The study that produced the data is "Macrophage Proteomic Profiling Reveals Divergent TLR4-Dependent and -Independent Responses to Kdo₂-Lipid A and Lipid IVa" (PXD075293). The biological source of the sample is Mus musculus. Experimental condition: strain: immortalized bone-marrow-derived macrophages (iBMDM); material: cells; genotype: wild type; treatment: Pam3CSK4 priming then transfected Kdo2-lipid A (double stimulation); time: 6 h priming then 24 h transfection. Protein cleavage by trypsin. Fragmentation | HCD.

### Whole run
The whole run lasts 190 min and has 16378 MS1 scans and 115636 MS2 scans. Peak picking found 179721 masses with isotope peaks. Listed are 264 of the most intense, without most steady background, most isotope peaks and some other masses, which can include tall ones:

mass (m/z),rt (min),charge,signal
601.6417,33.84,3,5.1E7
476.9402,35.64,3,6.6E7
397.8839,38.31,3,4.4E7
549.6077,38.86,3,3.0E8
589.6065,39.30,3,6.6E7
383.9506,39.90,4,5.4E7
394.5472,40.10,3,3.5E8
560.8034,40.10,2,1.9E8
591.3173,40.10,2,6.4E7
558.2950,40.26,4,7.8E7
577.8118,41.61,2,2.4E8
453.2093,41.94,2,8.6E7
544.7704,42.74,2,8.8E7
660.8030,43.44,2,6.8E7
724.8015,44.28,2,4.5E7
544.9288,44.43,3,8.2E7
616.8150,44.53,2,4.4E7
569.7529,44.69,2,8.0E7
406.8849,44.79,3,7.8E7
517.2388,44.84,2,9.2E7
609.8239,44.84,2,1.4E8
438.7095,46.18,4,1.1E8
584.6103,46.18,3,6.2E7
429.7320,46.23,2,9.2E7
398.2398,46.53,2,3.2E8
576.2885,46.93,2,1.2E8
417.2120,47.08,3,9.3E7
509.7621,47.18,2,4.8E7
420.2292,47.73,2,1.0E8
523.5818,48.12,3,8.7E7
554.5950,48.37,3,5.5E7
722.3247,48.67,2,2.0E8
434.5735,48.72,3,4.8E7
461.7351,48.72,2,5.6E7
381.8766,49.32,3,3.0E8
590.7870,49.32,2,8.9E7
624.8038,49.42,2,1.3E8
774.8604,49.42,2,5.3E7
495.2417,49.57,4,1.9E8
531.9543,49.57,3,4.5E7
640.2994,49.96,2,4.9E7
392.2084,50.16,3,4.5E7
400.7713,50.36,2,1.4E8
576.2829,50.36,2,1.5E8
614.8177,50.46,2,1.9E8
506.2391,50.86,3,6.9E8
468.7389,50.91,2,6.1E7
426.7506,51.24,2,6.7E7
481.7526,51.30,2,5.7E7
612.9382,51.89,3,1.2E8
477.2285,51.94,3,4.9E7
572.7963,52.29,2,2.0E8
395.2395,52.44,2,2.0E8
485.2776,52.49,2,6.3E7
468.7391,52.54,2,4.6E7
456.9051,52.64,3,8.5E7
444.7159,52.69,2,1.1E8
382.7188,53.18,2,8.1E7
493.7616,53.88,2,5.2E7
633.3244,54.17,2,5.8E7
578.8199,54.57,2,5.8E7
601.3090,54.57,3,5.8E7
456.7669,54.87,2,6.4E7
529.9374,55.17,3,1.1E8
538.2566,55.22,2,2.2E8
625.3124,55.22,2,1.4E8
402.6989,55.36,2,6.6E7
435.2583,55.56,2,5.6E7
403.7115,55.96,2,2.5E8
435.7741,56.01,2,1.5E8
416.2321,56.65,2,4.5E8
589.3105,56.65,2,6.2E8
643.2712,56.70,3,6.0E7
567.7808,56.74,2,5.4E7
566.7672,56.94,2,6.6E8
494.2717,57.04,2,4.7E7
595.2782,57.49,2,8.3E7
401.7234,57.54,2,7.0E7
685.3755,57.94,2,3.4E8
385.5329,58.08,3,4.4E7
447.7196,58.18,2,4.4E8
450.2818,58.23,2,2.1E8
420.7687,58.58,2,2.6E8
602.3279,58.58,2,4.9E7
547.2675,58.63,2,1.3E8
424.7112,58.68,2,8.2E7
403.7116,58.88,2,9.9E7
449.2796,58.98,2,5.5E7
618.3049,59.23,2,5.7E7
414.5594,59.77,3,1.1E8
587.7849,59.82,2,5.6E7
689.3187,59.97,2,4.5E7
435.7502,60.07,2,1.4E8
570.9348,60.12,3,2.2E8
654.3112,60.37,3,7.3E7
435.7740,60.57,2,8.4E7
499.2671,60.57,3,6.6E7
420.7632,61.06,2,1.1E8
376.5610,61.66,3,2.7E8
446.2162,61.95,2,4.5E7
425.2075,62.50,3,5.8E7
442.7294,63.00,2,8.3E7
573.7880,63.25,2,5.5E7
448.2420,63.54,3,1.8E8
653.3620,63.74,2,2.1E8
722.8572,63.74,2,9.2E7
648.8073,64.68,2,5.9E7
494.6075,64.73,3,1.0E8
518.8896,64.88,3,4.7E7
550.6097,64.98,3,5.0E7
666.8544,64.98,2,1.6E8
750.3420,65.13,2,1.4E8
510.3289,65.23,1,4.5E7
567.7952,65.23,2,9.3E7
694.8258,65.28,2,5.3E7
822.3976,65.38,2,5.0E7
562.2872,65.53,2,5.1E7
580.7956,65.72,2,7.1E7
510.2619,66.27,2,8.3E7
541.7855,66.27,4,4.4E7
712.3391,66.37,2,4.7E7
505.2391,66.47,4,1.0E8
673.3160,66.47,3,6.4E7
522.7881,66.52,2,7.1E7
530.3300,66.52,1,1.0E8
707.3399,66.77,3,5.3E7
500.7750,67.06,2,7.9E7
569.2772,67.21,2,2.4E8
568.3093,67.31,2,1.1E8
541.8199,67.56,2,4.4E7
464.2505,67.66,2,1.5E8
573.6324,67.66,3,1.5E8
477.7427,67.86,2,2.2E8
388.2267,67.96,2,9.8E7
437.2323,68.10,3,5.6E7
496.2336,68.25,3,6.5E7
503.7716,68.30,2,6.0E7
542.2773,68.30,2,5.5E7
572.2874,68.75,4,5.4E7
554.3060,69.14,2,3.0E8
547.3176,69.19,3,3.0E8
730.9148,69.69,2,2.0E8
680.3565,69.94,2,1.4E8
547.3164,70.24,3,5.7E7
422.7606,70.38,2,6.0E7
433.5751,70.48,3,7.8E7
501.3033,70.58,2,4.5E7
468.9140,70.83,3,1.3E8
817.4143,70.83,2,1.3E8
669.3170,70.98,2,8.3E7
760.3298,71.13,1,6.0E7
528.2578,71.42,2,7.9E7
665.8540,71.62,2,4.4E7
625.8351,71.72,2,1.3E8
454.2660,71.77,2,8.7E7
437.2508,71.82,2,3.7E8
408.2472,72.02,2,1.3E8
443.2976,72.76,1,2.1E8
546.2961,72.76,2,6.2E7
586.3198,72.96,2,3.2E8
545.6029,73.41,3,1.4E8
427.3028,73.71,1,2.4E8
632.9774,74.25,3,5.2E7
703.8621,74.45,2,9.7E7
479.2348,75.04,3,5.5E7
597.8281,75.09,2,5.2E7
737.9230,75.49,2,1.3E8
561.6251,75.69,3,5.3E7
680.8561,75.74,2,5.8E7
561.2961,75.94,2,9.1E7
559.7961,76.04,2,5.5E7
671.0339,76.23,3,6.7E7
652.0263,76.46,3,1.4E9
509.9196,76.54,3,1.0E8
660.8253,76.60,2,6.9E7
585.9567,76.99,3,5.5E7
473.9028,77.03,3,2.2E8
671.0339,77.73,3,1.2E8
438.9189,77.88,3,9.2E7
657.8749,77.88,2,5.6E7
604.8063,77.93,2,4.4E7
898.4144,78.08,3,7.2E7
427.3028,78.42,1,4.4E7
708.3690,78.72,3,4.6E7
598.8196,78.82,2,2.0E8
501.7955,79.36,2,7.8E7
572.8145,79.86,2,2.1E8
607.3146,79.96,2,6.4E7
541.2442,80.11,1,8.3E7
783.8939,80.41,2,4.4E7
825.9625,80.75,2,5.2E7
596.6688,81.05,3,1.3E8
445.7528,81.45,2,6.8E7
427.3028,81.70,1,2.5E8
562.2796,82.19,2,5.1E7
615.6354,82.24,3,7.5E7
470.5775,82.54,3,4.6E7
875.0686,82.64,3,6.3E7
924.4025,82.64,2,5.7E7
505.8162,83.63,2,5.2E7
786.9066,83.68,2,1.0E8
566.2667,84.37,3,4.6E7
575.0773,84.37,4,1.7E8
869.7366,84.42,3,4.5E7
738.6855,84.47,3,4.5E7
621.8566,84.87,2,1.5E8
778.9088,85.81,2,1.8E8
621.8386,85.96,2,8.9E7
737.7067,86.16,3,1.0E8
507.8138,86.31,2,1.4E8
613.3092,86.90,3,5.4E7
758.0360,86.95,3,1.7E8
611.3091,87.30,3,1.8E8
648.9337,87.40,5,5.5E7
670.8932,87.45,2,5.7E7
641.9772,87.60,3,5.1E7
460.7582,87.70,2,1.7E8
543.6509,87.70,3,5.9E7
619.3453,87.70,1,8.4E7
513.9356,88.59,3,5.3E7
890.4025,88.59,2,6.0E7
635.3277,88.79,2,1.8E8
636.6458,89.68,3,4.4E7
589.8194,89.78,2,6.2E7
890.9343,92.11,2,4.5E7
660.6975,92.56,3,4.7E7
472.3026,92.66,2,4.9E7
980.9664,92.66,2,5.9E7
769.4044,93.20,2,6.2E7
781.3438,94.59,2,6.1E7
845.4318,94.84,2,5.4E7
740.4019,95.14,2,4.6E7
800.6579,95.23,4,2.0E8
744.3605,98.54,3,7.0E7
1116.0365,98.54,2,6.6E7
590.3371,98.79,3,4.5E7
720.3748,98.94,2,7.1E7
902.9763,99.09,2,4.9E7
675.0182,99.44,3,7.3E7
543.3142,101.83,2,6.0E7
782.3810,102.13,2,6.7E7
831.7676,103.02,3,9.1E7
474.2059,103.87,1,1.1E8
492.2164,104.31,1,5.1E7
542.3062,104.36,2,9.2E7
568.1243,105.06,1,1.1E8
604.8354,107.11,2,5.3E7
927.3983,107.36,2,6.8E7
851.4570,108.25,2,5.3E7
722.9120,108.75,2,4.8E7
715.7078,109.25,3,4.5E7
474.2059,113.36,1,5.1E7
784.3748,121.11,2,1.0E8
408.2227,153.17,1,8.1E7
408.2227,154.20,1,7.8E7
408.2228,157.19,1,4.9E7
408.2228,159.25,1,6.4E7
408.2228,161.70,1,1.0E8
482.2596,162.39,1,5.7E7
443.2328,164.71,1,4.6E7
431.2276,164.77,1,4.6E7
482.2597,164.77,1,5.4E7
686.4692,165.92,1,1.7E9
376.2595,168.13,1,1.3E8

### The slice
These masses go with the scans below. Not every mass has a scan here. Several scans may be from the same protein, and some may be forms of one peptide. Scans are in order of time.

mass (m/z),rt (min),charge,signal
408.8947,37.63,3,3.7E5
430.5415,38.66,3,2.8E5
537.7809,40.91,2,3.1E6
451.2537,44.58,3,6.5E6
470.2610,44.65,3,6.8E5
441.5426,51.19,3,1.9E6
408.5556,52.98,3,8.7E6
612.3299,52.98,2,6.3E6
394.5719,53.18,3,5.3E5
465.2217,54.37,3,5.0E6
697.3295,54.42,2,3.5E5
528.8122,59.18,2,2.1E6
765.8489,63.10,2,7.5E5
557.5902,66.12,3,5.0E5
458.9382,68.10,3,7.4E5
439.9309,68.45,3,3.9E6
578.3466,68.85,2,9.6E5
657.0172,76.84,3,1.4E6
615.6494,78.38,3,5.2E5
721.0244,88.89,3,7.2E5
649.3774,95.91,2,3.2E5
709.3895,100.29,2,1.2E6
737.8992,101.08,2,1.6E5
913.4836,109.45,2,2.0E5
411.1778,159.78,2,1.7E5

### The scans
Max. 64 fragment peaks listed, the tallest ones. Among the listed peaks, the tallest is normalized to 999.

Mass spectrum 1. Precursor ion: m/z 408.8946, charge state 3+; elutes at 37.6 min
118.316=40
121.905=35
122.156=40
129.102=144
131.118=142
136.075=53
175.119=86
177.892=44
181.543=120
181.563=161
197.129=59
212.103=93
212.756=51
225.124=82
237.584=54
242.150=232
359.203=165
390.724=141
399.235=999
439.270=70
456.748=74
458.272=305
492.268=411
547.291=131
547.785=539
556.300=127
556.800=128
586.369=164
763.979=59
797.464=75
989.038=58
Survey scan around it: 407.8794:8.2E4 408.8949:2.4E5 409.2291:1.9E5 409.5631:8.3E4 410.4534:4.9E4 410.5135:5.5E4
Leading candidate: LQADPNKVSPR
Assignment confidence: confident, 99%
Peak annotations: 175.119 = y1, 359.203 = y3, 458.272 = y4, 586.369 = y5, 797.464 = y7, 399.235 = y7^2+, 456.748 = y8^2+, 492.268 = y9^2+, 556.300 = y10^2+, 242.150 = b2, 390.724 = y7-NH3^2+, 547.291 = y10-H2O^2+, 547.785 = y10-NH3^2+, 225.124 = b2-NH3, 212.103 = internal PN, 439.270 = internal PNKV, 556.800 = y10^2+ 13C

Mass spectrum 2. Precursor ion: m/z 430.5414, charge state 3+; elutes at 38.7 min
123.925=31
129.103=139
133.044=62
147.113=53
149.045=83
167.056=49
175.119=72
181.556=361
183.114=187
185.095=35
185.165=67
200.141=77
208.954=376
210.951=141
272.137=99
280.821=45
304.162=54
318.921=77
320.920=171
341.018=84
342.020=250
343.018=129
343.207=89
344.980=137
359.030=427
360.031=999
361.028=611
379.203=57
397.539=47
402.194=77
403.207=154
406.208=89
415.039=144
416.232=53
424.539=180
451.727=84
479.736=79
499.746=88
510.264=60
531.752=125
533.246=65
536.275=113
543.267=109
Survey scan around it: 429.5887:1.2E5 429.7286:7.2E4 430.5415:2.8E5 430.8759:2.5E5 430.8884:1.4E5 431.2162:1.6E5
Leading candidate: QVC[Carbamidomethyl]VM[Oxidation]IHSGSR
Assignment confidence: leaning, 70%
Peak annotations: 175.119 = y1, 406.208 = y4, 543.267 = y5, 272.137 = y5^2+, 402.194 = y7^2+, 451.727 = y8^2+, 531.752 = y9^2+, 499.746 = y9-CH4SO^2+, 200.141 = a2, 424.539 = precursor-H2O^3+, 133.044 = imm. C(cam)

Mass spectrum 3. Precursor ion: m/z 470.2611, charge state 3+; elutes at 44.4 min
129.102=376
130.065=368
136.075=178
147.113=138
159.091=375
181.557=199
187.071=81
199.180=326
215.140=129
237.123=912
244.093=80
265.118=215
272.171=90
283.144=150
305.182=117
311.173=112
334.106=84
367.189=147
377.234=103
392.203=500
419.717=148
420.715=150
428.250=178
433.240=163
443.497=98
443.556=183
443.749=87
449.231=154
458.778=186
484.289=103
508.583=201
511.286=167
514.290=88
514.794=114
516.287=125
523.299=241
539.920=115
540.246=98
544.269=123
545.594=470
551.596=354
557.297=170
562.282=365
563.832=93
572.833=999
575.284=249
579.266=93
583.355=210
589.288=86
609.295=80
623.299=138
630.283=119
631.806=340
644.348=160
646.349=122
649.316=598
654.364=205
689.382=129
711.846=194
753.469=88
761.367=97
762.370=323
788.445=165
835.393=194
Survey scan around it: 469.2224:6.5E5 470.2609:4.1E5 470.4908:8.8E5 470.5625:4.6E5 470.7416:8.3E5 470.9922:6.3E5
Leading candidate: TYVEKVDELK[Carbamidomethyl]K
Assignment confidence: doubtful, 30%
Also possible: TYVEKVDE[Carbamidomethyl]LKK - doubtful, 25%; TYVEKVD[Carbamidomethyl]ELKK - doubtful, 20%
These differ only in where the modification sits.
Peak annotations for the leading candidate: 147.113 = y1, 689.382 = y5, 788.445 = y6, 458.778 = y7^2+, 523.299 = y8^2+, 572.833 = y9^2+, 654.364 = y10^2+, 265.118 = b2, 129.102 = y1-H2O, 514.290 = y8-H2O^2+, 563.832 = y9-H2O^2+, 237.123 = a2, 428.250 = internal ELK[Carbamidomethyl], 136.075 = imm. Y

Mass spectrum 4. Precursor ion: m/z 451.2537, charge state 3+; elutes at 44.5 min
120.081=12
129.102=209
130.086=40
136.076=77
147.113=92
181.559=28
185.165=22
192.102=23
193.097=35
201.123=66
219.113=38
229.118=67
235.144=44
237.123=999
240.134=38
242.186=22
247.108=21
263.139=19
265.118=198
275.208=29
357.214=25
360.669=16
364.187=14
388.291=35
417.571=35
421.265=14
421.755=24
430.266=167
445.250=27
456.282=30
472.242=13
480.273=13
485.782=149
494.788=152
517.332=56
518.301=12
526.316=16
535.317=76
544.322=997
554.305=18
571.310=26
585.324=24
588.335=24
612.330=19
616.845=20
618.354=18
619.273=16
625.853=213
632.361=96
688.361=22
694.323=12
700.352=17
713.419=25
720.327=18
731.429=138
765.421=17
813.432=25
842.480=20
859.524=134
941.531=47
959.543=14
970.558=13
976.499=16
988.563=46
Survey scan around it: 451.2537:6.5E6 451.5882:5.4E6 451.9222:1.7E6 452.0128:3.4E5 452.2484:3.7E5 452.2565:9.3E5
Leading candidate: TYVEKVDELKK
Assignment confidence: confident, 99%
Peak annotations: 147.113 = y1, 275.208 = y2, 388.291 = y3, 517.332 = y4, 632.361 = y5, 731.429 = y6, 859.524 = y7, 430.266 = y7^2+, 988.563 = y8, 494.788 = y8^2+, 544.322 = y9^2+, 625.853 = y10^2+, 417.571 = y10^3+, 265.118 = b2, 364.187 = b3, 129.102 = y1-H2O, 130.086 = y1-NH3, 713.419 = y6-H2O, 357.214 = y6-H2O^2+, 421.265 = y7-H2O^2+, 421.755 = y7-NH3^2+, 970.558 = y8-H2O, 485.782 = y8-H2O^2+, 535.317 = y9-H2O^2+, 616.845 = y10-H2O^2+, 247.108 = b2-H2O, 237.123 = a2, 445.250 = precursor-H2O^3+, 201.123 = internal VE-CO, 229.118 = internal VE, 235.144 = internal YV-CO, 242.186 = internal LK, 263.139 = internal YV, 456.282 = internal VEKV, 472.242 = internal EKVD, 136.076 = imm. Y

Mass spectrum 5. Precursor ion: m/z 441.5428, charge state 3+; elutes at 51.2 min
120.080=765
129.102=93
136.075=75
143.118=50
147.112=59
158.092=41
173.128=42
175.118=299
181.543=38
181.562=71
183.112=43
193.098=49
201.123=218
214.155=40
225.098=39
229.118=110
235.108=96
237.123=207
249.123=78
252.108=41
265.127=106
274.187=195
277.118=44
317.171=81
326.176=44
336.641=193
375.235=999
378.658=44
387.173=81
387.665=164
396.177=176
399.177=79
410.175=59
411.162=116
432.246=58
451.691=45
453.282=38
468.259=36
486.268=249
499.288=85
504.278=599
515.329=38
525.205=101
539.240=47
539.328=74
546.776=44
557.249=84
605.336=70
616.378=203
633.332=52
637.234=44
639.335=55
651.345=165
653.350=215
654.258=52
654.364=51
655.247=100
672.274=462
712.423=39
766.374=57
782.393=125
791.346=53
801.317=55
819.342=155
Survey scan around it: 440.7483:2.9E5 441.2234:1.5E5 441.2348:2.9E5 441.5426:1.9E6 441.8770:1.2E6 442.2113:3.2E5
Leading candidate: FNHSADFETVR
Assignment confidence: confident, 99%
Peak annotations: 175.118 = y1, 274.187 = y2, 375.235 = y3, 504.278 = y4, 651.345 = y5, 326.176 = y5^2+, 766.374 = y6, 399.177 = b3, 557.249 = b5, 672.274 = b6, 336.641 = b6^2+, 819.342 = b7, 410.175 = b7^2+, 158.092 = y1-NH3, 486.268 = y4-H2O, 633.332 = y5-H2O, 317.171 = y5-H2O^2+, 539.240 = b5-H2O, 654.258 = b6-H2O, 655.247 = b6-NH3, 791.346 = a7, 173.128 = internal TV-CO, 183.112 = internal TV-H2O, 201.123 = internal TV, 225.098 = internal HS, 249.123 = internal FE-CO, 252.108 = internal NH, 277.118 = internal FE, 411.162 = internal HSAD, 120.080 = imm. F

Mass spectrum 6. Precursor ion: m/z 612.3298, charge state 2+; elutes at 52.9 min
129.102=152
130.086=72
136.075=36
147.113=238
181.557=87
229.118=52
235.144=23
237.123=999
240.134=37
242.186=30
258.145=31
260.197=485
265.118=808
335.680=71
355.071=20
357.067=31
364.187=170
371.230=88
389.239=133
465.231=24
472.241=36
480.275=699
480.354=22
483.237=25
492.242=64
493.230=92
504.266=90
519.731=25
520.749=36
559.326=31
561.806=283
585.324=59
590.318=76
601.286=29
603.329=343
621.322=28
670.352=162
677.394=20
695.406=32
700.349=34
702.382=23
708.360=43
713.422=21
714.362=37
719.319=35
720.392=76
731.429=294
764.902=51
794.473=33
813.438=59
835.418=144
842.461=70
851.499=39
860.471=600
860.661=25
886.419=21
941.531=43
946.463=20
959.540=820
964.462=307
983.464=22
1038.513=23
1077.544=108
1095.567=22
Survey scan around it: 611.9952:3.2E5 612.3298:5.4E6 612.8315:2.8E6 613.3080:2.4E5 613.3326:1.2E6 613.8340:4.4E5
Compared with scan 4, this peptide measures about 128.09 Da lighter. The peaks in common include scan 4's b2, b3 and y1. Moved by the same mass: that scan's y3 to 260.197 (y2 here), y4 to 389.239 (y3 here), y5 to 504.266 (y4 here), y6 to 603.329 (y5 here), y7 to 731.429 (y6 here).
Leading candidate: TYVEKVDELK
Assignment confidence: confident, 99%
Peak annotations: 147.113 = y1, 260.197 = y2, 389.239 = y3, 504.266 = y4, 603.329 = y5, 731.429 = y6, 860.471 = y7, 959.540 = y8, 480.275 = y8^2+, 561.806 = y9^2+, 265.118 = b2, 364.187 = b3, 493.230 = b4, 621.322 = b5, 720.392 = b6, 835.418 = b7, 964.462 = b8, 1077.544 = b9, 129.102 = y1-H2O, 130.086 = y1-NH3, 242.186 = y2-H2O, 371.230 = y3-H2O, 585.324 = y5-H2O, 713.422 = y6-H2O, 842.461 = y7-H2O, 941.531 = y8-H2O, 702.382 = b6-H2O, 237.123 = a2, 465.231 = a4, 229.118 = internal VE, 240.134 = internal EK-H2O, 258.145 = internal EK, 472.241 = internal EKVD, 136.075 = imm. Y
Further peaks fit a co-eluting peptide: KPTLPASVGPSEPGSGPQK [z=3] - 670.352 = y7, 695.406 = b7, 794.473 = b8, 851.499 = b9

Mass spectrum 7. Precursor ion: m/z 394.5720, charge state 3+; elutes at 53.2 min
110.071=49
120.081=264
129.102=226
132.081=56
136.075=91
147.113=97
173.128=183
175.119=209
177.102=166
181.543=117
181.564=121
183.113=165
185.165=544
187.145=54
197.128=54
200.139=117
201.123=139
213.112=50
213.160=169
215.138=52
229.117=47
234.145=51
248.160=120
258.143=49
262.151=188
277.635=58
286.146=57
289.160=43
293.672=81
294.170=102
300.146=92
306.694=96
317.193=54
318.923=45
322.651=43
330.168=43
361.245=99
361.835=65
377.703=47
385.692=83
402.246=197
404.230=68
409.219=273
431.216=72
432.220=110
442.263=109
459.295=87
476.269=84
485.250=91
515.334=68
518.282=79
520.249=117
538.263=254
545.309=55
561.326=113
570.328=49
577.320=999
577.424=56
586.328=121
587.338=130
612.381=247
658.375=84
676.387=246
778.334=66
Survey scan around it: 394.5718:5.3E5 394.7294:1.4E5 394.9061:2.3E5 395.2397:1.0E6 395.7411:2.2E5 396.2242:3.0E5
Leading candidate: KEALQPLINR
Assignment confidence: fairly confident, 90%
Peak annotations: 175.119 = y1, 289.160 = y2, 402.246 = y3, 515.334 = y4, 612.381 = y5, 306.694 = y5^2+, 258.143 = b2, 442.263 = b4, 570.328 = b5

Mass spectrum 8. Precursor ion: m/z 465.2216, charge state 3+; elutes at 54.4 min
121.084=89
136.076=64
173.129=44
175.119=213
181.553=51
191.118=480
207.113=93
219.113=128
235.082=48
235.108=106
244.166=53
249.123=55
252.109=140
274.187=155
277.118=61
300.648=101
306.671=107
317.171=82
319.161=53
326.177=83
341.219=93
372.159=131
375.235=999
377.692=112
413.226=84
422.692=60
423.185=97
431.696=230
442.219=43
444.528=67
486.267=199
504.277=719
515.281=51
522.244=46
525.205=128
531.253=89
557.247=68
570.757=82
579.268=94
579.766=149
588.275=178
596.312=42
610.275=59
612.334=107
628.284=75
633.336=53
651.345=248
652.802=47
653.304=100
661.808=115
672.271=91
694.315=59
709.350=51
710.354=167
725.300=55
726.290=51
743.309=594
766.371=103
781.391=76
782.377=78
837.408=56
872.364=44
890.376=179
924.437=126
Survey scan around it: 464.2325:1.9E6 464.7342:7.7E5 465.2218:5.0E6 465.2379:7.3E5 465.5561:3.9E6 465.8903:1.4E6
Against scan 5, the neutral mass is about 71.04 Da heavier. Recurring here: that scan's y1, y2, y3, y4, y5, y5^2+ and y6. Moved by the same mass, divided by the ion's charge: scan 5's b5 to 628.284 (b6 here), b6 to 743.309 (b7 here), b6^2+ to 372.159 (b7^2+ here), b7 to 890.376 (b8 here).
Leading candidate: AFNHSADFETVR
Assignment confidence: confident, 99%
Peak annotations: 175.119 = y1, 274.187 = y2, 375.235 = y3, 504.277 = y4, 651.345 = y5, 326.177 = y5^2+, 766.371 = y6, 837.408 = y7, 924.437 = y8, 531.253 = y9^2+, 588.275 = y10^2+, 661.808 = y11^2+, 219.113 = b2, 557.247 = b5, 628.284 = b6, 743.309 = b7, 372.159 = b7^2+, 890.376 = b8, 610.275 = b11^2+, 486.267 = y4-H2O, 633.336 = y5-H2O, 317.171 = y5-H2O^2+, 522.244 = y9-H2O^2+, 579.268 = y10-H2O^2+, 579.766 = y10-NH3^2+, 652.802 = y11-H2O^2+, 725.300 = b7-H2O, 726.290 = b7-NH3, 872.364 = b8-H2O, 191.118 = a2, 249.123 = internal FE-CO, 252.109 = internal NH, 277.118 = internal FE

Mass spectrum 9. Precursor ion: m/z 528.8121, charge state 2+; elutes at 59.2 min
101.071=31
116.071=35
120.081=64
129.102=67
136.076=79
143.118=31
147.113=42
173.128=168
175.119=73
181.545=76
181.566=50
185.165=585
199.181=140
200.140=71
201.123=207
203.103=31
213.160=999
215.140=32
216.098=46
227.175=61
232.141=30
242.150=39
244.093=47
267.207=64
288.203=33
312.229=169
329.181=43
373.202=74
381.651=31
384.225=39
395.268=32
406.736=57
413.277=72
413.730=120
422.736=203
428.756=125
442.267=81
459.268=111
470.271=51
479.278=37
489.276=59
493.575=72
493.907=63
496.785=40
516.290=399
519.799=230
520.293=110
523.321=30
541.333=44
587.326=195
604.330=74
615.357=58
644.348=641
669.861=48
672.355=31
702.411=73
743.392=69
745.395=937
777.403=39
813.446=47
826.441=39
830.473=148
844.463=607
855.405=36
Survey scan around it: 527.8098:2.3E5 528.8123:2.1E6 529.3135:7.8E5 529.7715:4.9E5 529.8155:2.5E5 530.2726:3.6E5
Leading candidate: VLVTGAGGGLGR
Assignment confidence: confident, 99%
Peak annotations: 175.119 = y1, 232.141 = y2, 459.268 = y5, 516.290 = y6, 587.326 = y7, 644.348 = y8, 745.395 = y9, 373.202 = y9^2+, 844.463 = y10, 422.736 = y10^2+, 479.278 = y11^2+, 213.160 = b2, 312.229 = b3, 413.277 = b4, 541.333 = b6, 413.730 = y10-H2O^2+, 470.271 = y11-H2O^2+, 395.268 = b4-H2O, 523.321 = b6-H2O, 185.165 = a2, 173.128 = internal VT-CO, 201.123 = internal VT, 329.181 = internal VTGA

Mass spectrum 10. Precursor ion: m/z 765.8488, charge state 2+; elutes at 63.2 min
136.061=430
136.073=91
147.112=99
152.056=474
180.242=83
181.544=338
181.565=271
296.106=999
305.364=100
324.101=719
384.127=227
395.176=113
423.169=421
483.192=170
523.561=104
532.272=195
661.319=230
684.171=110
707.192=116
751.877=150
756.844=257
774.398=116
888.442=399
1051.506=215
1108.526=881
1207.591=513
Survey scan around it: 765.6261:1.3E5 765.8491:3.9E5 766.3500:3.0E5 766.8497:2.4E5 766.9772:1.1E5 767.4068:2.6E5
Leading candidate: C[Carbamidomethyl]YVGYNIEQEQK
Assignment confidence: confident, 99%
Peak annotations: 147.112 = y1, 532.272 = y4, 661.319 = y5, 774.398 = y6, 888.442 = y7, 1051.506 = y8, 1108.526 = y9, 1207.591 = y10, 324.101 = b2, 423.169 = b3, 296.106 = a2, 395.176 = a3, 756.844 = precursor-H2O^2+, 136.073 = imm. Y

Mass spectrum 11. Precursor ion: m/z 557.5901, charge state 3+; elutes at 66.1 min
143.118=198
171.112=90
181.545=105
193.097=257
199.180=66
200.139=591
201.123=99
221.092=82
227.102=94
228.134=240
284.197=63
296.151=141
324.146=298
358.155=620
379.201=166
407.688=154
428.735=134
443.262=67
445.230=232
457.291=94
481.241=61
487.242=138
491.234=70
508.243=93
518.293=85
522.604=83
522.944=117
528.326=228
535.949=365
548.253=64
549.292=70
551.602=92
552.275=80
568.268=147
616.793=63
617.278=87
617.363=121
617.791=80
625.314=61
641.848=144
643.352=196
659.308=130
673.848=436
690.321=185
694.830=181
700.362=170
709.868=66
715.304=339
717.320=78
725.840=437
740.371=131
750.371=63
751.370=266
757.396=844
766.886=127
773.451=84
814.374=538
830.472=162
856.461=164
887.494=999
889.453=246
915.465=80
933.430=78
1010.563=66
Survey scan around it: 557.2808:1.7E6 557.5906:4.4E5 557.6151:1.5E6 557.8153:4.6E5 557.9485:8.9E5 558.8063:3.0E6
Leading candidate: GYAFNHSADFE[Carbamidomethyl]TVR
Assignment confidence: doubtful, 15%
Also possible: GYAFNHSAD[Carbamidomethyl]FETVR - doubtful, 10%; GYAFNH[Carbamidomethyl]SADFETVR - doubtful, 10%
These differ only in where the modification sits.
Peak annotations for the leading candidate: 491.234 = y8^2+, 616.793 = y10^2+, 690.321 = y11^2+, 725.840 = y12^2+, 221.092 = b2, 717.320 = y12-NH3^2+, 193.097 = a2

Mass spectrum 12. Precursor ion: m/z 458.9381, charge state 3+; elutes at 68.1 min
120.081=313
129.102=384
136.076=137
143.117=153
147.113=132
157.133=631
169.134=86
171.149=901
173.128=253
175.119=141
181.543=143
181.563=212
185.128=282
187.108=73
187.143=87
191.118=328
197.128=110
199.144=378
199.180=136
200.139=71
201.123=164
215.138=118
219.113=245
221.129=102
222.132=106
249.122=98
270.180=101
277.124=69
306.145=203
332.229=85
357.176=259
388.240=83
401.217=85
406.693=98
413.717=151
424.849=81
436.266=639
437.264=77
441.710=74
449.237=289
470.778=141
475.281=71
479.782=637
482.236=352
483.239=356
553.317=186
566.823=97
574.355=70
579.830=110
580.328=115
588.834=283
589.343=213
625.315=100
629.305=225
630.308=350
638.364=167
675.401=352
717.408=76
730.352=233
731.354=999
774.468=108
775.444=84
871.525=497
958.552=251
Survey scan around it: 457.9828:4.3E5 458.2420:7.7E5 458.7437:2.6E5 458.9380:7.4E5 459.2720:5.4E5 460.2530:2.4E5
Leading candidate: VVAFSPVTELK[Carbamidomethyl]K
Assignment confidence: fairly confident, 85%
Peak annotations: 147.113 = y1, 332.229 = y2, 574.355 = y4, 675.401 = y5, 774.468 = y6, 871.525 = y7, 436.266 = y7^2+, 958.552 = y8, 479.782 = y8^2+, 553.317 = y9^2+, 588.834 = y10^2+, 638.364 = y11^2+, 199.144 = b2, 270.180 = b3, 129.102 = y1-H2O, 470.778 = y8-H2O^2+, 579.830 = y10-H2O^2+, 580.328 = y10-NH3^2+, 171.149 = a2, 306.145 = internal AFS, 120.081 = imm. F

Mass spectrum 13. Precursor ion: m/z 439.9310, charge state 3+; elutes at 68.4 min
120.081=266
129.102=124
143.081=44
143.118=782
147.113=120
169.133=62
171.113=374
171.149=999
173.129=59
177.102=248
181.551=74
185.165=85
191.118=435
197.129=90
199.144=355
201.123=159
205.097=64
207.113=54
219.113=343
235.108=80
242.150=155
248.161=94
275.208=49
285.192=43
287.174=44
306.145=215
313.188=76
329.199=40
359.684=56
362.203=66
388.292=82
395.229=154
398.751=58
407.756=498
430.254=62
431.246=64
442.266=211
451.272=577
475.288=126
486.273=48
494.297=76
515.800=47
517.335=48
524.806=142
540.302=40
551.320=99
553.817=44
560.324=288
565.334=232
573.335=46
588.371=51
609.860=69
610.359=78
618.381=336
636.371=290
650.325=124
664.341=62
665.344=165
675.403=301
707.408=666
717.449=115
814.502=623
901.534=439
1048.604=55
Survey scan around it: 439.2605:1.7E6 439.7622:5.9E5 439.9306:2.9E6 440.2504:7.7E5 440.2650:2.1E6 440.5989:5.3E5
Against scan 12, the neutral mass is about 57.02 Da lighter. Shared peaks include scan 12's b2 and y1. Moved by the same mass: scan 12's y2 to 275.208, y4 to 517.335, y5 to 618.381, y6 to 717.449, y7 to 814.502.
Leading candidate: VVAFSPVTELKK
Assignment confidence: confident, 99%
Peak annotations: 147.113 = y1, 275.208 = y2, 388.292 = y3, 517.335 = y4, 618.381 = y5, 717.449 = y6, 814.502 = y7, 407.756 = y7^2+, 901.534 = y8, 451.272 = y8^2+, 1048.604 = y9, 524.806 = y9^2+, 560.324 = y10^2+, 609.860 = y11^2+, 199.144 = b2, 129.102 = y1-H2O, 398.751 = y7-H2O^2+, 442.266 = y8-H2O^2+, 515.800 = y9-H2O^2+, 551.320 = y10-H2O^2+, 486.273 = b5-H2O, 171.149 = a2, 143.118 = internal VA-CO, 169.133 = internal PV-CO, 171.113 = internal VA, 173.129 = internal VT-CO, 191.118 = internal AF-CO, 197.129 = internal PV, 201.123 = internal VT, 207.113 = internal FS-CO, 219.113 = internal AF, 235.108 = internal FS, 306.145 = internal AFS, 540.302 = internal PVTEL, 120.081 = imm. F, 610.359 = y11^2+ 13C

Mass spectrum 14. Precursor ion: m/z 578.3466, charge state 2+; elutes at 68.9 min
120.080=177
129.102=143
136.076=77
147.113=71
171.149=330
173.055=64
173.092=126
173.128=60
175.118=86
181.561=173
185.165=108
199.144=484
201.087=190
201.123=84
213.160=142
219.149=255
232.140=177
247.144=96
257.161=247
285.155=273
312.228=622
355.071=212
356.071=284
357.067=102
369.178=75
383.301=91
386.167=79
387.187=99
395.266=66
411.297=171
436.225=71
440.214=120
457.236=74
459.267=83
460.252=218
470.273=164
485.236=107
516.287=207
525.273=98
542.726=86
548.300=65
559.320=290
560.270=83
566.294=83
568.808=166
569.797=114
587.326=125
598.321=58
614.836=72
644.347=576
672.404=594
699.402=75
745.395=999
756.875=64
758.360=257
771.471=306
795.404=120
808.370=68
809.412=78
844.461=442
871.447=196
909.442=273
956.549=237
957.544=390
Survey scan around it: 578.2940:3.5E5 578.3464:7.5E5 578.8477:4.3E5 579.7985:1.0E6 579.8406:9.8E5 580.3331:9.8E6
Relative to scan 9, this peptide measures about 99.07 Da heavier. The peaks in common include scan 9's y1, y2, y5, y6, y7, y8, y9 and y10. Shifted by that mass: that scan's b2 to 312.228 (b3 here), b3 to 411.297 (b4 here).
Leading candidate: VVLVTGAGGGLGR
Assignment confidence: confident, 99%
Peak annotations: 175.118 = y1, 232.140 = y2, 459.267 = y5, 516.287 = y6, 587.326 = y7, 644.347 = y8, 745.395 = y9, 844.461 = y10, 957.544 = y11, 199.144 = b2, 312.228 = b3, 411.297 = b4, 470.273 = y11-H2O^2+, 171.149 = a2, 383.301 = a4, 173.128 = internal VT-CO, 185.165 = internal VL-CO, 201.123 = internal VT, 213.160 = internal VL, 285.155 = internal GGGL
Further peaks fit a co-eluting peptide: AEGQVLVLDGR [z=2] - 201.087 = b2, 386.167 = b4, 460.252 = y4, 485.236 = b5, 559.320 = y5, 598.321 = b6, 672.404 = y6, 771.471 = y7, 956.549 = y9

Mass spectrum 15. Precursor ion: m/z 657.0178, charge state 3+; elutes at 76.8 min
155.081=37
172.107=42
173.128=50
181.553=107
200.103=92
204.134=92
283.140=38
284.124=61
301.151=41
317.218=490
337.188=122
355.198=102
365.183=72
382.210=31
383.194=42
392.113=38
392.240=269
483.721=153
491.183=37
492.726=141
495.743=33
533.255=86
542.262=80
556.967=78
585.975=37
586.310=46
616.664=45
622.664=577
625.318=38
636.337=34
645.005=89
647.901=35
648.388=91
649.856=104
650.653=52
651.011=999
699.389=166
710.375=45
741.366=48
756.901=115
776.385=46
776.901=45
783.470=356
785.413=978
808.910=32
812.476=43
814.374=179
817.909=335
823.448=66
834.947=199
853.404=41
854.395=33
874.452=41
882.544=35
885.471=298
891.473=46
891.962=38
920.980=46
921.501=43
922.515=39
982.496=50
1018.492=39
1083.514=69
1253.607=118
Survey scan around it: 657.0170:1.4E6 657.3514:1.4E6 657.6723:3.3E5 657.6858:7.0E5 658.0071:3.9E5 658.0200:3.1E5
Leading candidate: not identified

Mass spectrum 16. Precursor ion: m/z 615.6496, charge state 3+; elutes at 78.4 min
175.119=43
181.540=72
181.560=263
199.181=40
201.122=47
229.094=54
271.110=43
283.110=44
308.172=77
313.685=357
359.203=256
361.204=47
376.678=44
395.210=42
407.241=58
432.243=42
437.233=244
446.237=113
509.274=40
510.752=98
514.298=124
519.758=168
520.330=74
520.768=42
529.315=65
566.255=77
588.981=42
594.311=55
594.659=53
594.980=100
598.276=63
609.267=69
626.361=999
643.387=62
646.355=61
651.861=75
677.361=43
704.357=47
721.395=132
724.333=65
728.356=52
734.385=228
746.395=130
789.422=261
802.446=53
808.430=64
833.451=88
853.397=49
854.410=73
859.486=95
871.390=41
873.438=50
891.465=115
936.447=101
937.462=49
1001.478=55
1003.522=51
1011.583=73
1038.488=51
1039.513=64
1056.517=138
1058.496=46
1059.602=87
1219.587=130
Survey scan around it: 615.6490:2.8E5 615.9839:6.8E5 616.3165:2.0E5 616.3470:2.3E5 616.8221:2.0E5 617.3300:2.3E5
Leading candidate: H[Carbamidomethyl]IVLSGGSTM[Oxidation]YPGLPSR
Assignment confidence: doubtful, 35%
Also possible: [Carbamidomethyl]-HIVLSGGSTM[Oxidation]YPGLPSR - doubtful, 35%
These differ only in where the modification sits.
Peak annotations for the leading candidate: 175.119 = y1, 359.203 = y3, 529.315 = y5, 626.361 = y6, 313.685 = y6^2+, 789.422 = y7, 395.210 = y7^2+, 936.447 = y8, 308.172 = b2, 407.241 = b3, 520.330 = b4, 721.395 = b7, 361.204 = b7^2+, 808.430 = b8, 1056.517 = b10, 1219.587 = b11, 510.752 = y9-NH3^2+, 646.355 = b6-H2O, 891.465 = b9-H2O, 446.237 = b9-H2O^2+, 1038.488 = b10-H2O, 519.758 = b10-H2O^2+, 201.122 = internal LS

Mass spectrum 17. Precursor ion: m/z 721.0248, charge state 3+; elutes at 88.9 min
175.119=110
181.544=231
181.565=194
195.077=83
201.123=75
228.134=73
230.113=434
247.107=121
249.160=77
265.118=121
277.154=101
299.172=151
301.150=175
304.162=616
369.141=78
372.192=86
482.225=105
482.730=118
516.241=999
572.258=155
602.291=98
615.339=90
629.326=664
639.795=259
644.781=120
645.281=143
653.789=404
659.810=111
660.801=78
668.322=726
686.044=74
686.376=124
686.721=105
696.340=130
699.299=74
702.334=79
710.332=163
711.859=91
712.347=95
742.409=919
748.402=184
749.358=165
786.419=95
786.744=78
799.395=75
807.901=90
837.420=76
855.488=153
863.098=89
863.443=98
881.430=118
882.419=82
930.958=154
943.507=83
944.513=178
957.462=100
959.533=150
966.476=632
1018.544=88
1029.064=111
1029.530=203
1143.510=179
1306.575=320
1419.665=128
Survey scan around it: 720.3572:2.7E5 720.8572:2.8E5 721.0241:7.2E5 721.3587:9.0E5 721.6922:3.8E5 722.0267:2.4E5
Leading candidate: TQAVFNHTEDYILLPDER
Assignment confidence: confident, 99%
Peak annotations: 175.119 = y1, 304.162 = y2, 516.241 = y4, 629.326 = y5, 742.409 = y6, 855.488 = y7, 1018.544 = y8, 807.901 = y13^2+, 881.430 = y14^2+, 930.958 = y15^2+, 966.476 = y16^2+, 230.113 = b2, 301.150 = b3, 1143.510 = b10, 572.258 = b10^2+, 1306.575 = b11, 653.789 = b11^2+, 1419.665 = b12, 710.332 = b12^2+, 957.462 = y16-H2O^2+, 882.419 = b8-NH3, 644.781 = b11-H2O^2+, 645.281 = b11-NH3^2+, 863.443 = b15-NH3^2+, 249.160 = internal YI-CO, 277.154 = internal YI, 299.172 = internal QAV

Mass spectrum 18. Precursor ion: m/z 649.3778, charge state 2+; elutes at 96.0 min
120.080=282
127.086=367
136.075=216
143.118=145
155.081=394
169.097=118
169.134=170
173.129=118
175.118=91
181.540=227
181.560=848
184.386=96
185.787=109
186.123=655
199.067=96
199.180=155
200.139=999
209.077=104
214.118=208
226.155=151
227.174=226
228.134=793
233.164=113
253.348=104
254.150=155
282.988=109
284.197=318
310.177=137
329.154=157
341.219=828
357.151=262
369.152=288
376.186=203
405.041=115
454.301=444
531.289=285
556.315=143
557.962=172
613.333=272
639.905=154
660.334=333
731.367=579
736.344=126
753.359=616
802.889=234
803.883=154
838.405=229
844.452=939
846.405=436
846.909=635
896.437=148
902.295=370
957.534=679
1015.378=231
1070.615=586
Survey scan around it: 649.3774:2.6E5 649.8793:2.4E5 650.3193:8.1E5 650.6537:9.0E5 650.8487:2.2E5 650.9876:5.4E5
Leading candidate: NIIIIAEGAIDR
Assignment confidence: confident, 99%
Peak annotations: 175.118 = y1, 531.289 = y5, 660.334 = y6, 731.367 = y7, 844.452 = y8, 957.534 = y9, 1070.615 = y10, 228.134 = b2, 341.219 = b3, 454.301 = b4, 200.139 = a2

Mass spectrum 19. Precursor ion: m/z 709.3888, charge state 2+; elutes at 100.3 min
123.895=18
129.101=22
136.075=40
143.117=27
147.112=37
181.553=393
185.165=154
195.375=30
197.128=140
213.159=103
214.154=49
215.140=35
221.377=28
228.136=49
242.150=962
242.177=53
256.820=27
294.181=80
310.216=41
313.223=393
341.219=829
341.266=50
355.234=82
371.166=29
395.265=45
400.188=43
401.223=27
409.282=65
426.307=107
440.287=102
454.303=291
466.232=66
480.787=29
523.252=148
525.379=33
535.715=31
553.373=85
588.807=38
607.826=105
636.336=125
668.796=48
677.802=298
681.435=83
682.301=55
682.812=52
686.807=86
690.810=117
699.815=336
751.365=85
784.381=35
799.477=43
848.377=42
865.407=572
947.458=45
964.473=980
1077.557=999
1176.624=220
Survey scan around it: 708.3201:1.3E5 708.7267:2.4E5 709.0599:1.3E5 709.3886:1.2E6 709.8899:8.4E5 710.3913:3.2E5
Leading candidate: GALVIVNDLGGDFK
Assignment confidence: confident, 99%
Peak annotations: 147.112 = y1, 294.181 = y2, 466.232 = y4, 523.252 = y5, 636.336 = y6, 751.365 = y7, 865.407 = y8, 964.473 = y9, 1077.557 = y10, 1176.624 = y11, 242.150 = b3, 341.219 = b4, 454.303 = b5, 553.373 = b6, 129.101 = y1-H2O, 848.377 = y8-NH3, 947.458 = y9-NH3, 214.154 = a3, 313.223 = a4, 426.307 = a5, 525.379 = a6, 185.165 = internal LV-CO, 213.159 = internal LV, 228.136 = internal LGG

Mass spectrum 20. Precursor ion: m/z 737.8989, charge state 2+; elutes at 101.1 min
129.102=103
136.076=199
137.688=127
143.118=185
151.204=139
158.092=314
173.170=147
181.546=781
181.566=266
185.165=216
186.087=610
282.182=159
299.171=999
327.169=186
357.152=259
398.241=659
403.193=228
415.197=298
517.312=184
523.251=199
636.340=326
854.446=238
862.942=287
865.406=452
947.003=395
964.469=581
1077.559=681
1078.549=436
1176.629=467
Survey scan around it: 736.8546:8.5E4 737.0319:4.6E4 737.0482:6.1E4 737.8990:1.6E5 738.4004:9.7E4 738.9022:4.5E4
Against scan 19, the neutral mass is about 57.02 Da heavier. Recurring here: scan 19's y5, y6, y8, y9, y10 and y11. Moved by the same mass: scan 19's b3 to 299.171, b4 to 398.241.
Leading candidate: [Carbamidomethyl]-GALVIVNDLGGDFK
Assignment confidence: leaning, 70%
Peak annotations: 523.251 = y5, 636.340 = y6, 865.406 = y8, 964.469 = y9, 1077.559 = y10, 1176.629 = y11, 186.087 = b2, 299.171 = b3, 398.241 = b4, 129.102 = y1-H2O, 158.092 = a2

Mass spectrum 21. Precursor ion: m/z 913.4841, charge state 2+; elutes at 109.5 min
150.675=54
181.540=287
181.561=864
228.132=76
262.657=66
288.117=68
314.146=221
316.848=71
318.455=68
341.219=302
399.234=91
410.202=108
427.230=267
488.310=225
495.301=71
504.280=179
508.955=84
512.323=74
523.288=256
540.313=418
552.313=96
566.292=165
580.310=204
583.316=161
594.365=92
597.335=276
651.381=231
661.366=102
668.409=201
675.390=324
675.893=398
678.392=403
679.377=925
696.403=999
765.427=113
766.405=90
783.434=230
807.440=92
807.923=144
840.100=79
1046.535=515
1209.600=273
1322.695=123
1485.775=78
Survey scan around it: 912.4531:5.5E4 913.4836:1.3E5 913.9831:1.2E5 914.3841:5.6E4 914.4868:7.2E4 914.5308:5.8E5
Leading candidate: NLLYIYPQSLNFANR
Assignment confidence: fairly confident, 90%
Peak annotations: 1046.535 = y9, 1209.600 = y10, 1322.695 = y11, 1485.775 = y12, 228.132 = b2, 341.219 = b3, 504.280 = b4

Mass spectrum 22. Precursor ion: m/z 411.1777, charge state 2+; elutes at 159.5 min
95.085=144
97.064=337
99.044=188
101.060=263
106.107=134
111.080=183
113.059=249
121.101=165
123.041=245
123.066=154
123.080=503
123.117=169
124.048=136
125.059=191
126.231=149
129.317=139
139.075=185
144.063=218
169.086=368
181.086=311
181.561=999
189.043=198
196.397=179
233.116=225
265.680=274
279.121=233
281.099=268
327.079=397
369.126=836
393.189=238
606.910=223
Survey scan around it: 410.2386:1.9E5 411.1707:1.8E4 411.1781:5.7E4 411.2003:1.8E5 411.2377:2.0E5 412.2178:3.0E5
Leading candidate: none found

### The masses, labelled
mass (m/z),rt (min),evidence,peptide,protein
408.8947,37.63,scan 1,LQADPNKVSPR,Rtcb
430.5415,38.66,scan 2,QVC[Carbamidomethyl]VM[Oxidation]IHSGSR (uncertain),"Rtcb, if the peptide is right"
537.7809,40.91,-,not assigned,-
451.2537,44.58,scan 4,TYVEKVDELKK,Dbi
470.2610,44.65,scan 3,TYVEKVDELK[Carbamidomethyl]K (only a guess),"Dbi, if the peptide is right"
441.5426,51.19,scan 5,FNHSADFETVR,Actr2
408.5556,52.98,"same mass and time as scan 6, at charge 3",TYVEKVDELK,Dbi
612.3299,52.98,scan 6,TYVEKVDELK,Dbi
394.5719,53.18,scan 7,KEALQPLINR,Dock7
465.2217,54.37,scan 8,AFNHSADFETVR,Actr2
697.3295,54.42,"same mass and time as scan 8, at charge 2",AFNHSADFETVR,Actr2
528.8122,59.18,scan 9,VLVTGAGGGLGR,Hsd17b4
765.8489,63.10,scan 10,C[Carbamidomethyl]YVGYNIEQEQK,Actr2
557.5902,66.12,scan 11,GYAFNHSADFE[Carbamidomethyl]TVR (only a guess),"Actr2, if the peptide is right"
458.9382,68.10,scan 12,VVAFSPVTELK[Carbamidomethyl]K,Pfkl
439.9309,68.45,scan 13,VVAFSPVTELKK,Pfkl
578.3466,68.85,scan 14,VVLVTGAGGGLGR,Hsd17b4
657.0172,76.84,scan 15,not assigned,-
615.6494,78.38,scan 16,H[Carbamidomethyl]IVLSGGSTM[Oxidation]YPGLPSR (only a guess),"Actr2, if the peptide is right"
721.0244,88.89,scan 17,TQAVFNHTEDYILLPDER,Cstf1
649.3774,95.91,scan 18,NIIIIAEGAIDR,Pfkl
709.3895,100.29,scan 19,GALVIVNDLGGDFK,Hsd17b4
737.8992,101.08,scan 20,[Carbamidomethyl]-GALVIVNDLGGDFK (uncertain),"Hsd17b4, if the peptide is right"
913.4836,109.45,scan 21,NLLYIYPQSLNFANR,Dock7
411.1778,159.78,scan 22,not assigned,-

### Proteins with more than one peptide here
- Scans 4 and 6: 2 peptides of Acyl-CoA-binding protein (Dbi, P31786). These scans cover residues 73-83 of its 87 residues. Scan 3 may belong here too.
- Scans 5, 8 and 10: 3 peptides of Actin-related protein 2 (Actr2, P61161). These scans cover residues 203-214 and 221-232 of its 394 residues. Scans 11 and 16 may belong here too.
- Scans 7 and 21: 2 peptides of Dedicator of cytokinesis protein 7 (Dock7, Q8R1A4). These scans cover residues 562-576 and 2092-2101 of its 2130 residues.
- Scans 9, 14 and 19: 3 peptides of Peroxisomal multifunctional enzyme type 2 (Hsd17b4, P51660). These scans cover residues 11-23 and 33-46 of its 735 residues. Scan 20 may belong here too.
- Scans 12, 13 and 18: 2 peptides of ATP-dependent 6-phosphofructokinase, liver type (Pfkl, P12382). These scans cover residues 258-269 and 716-727 of its 780 residues.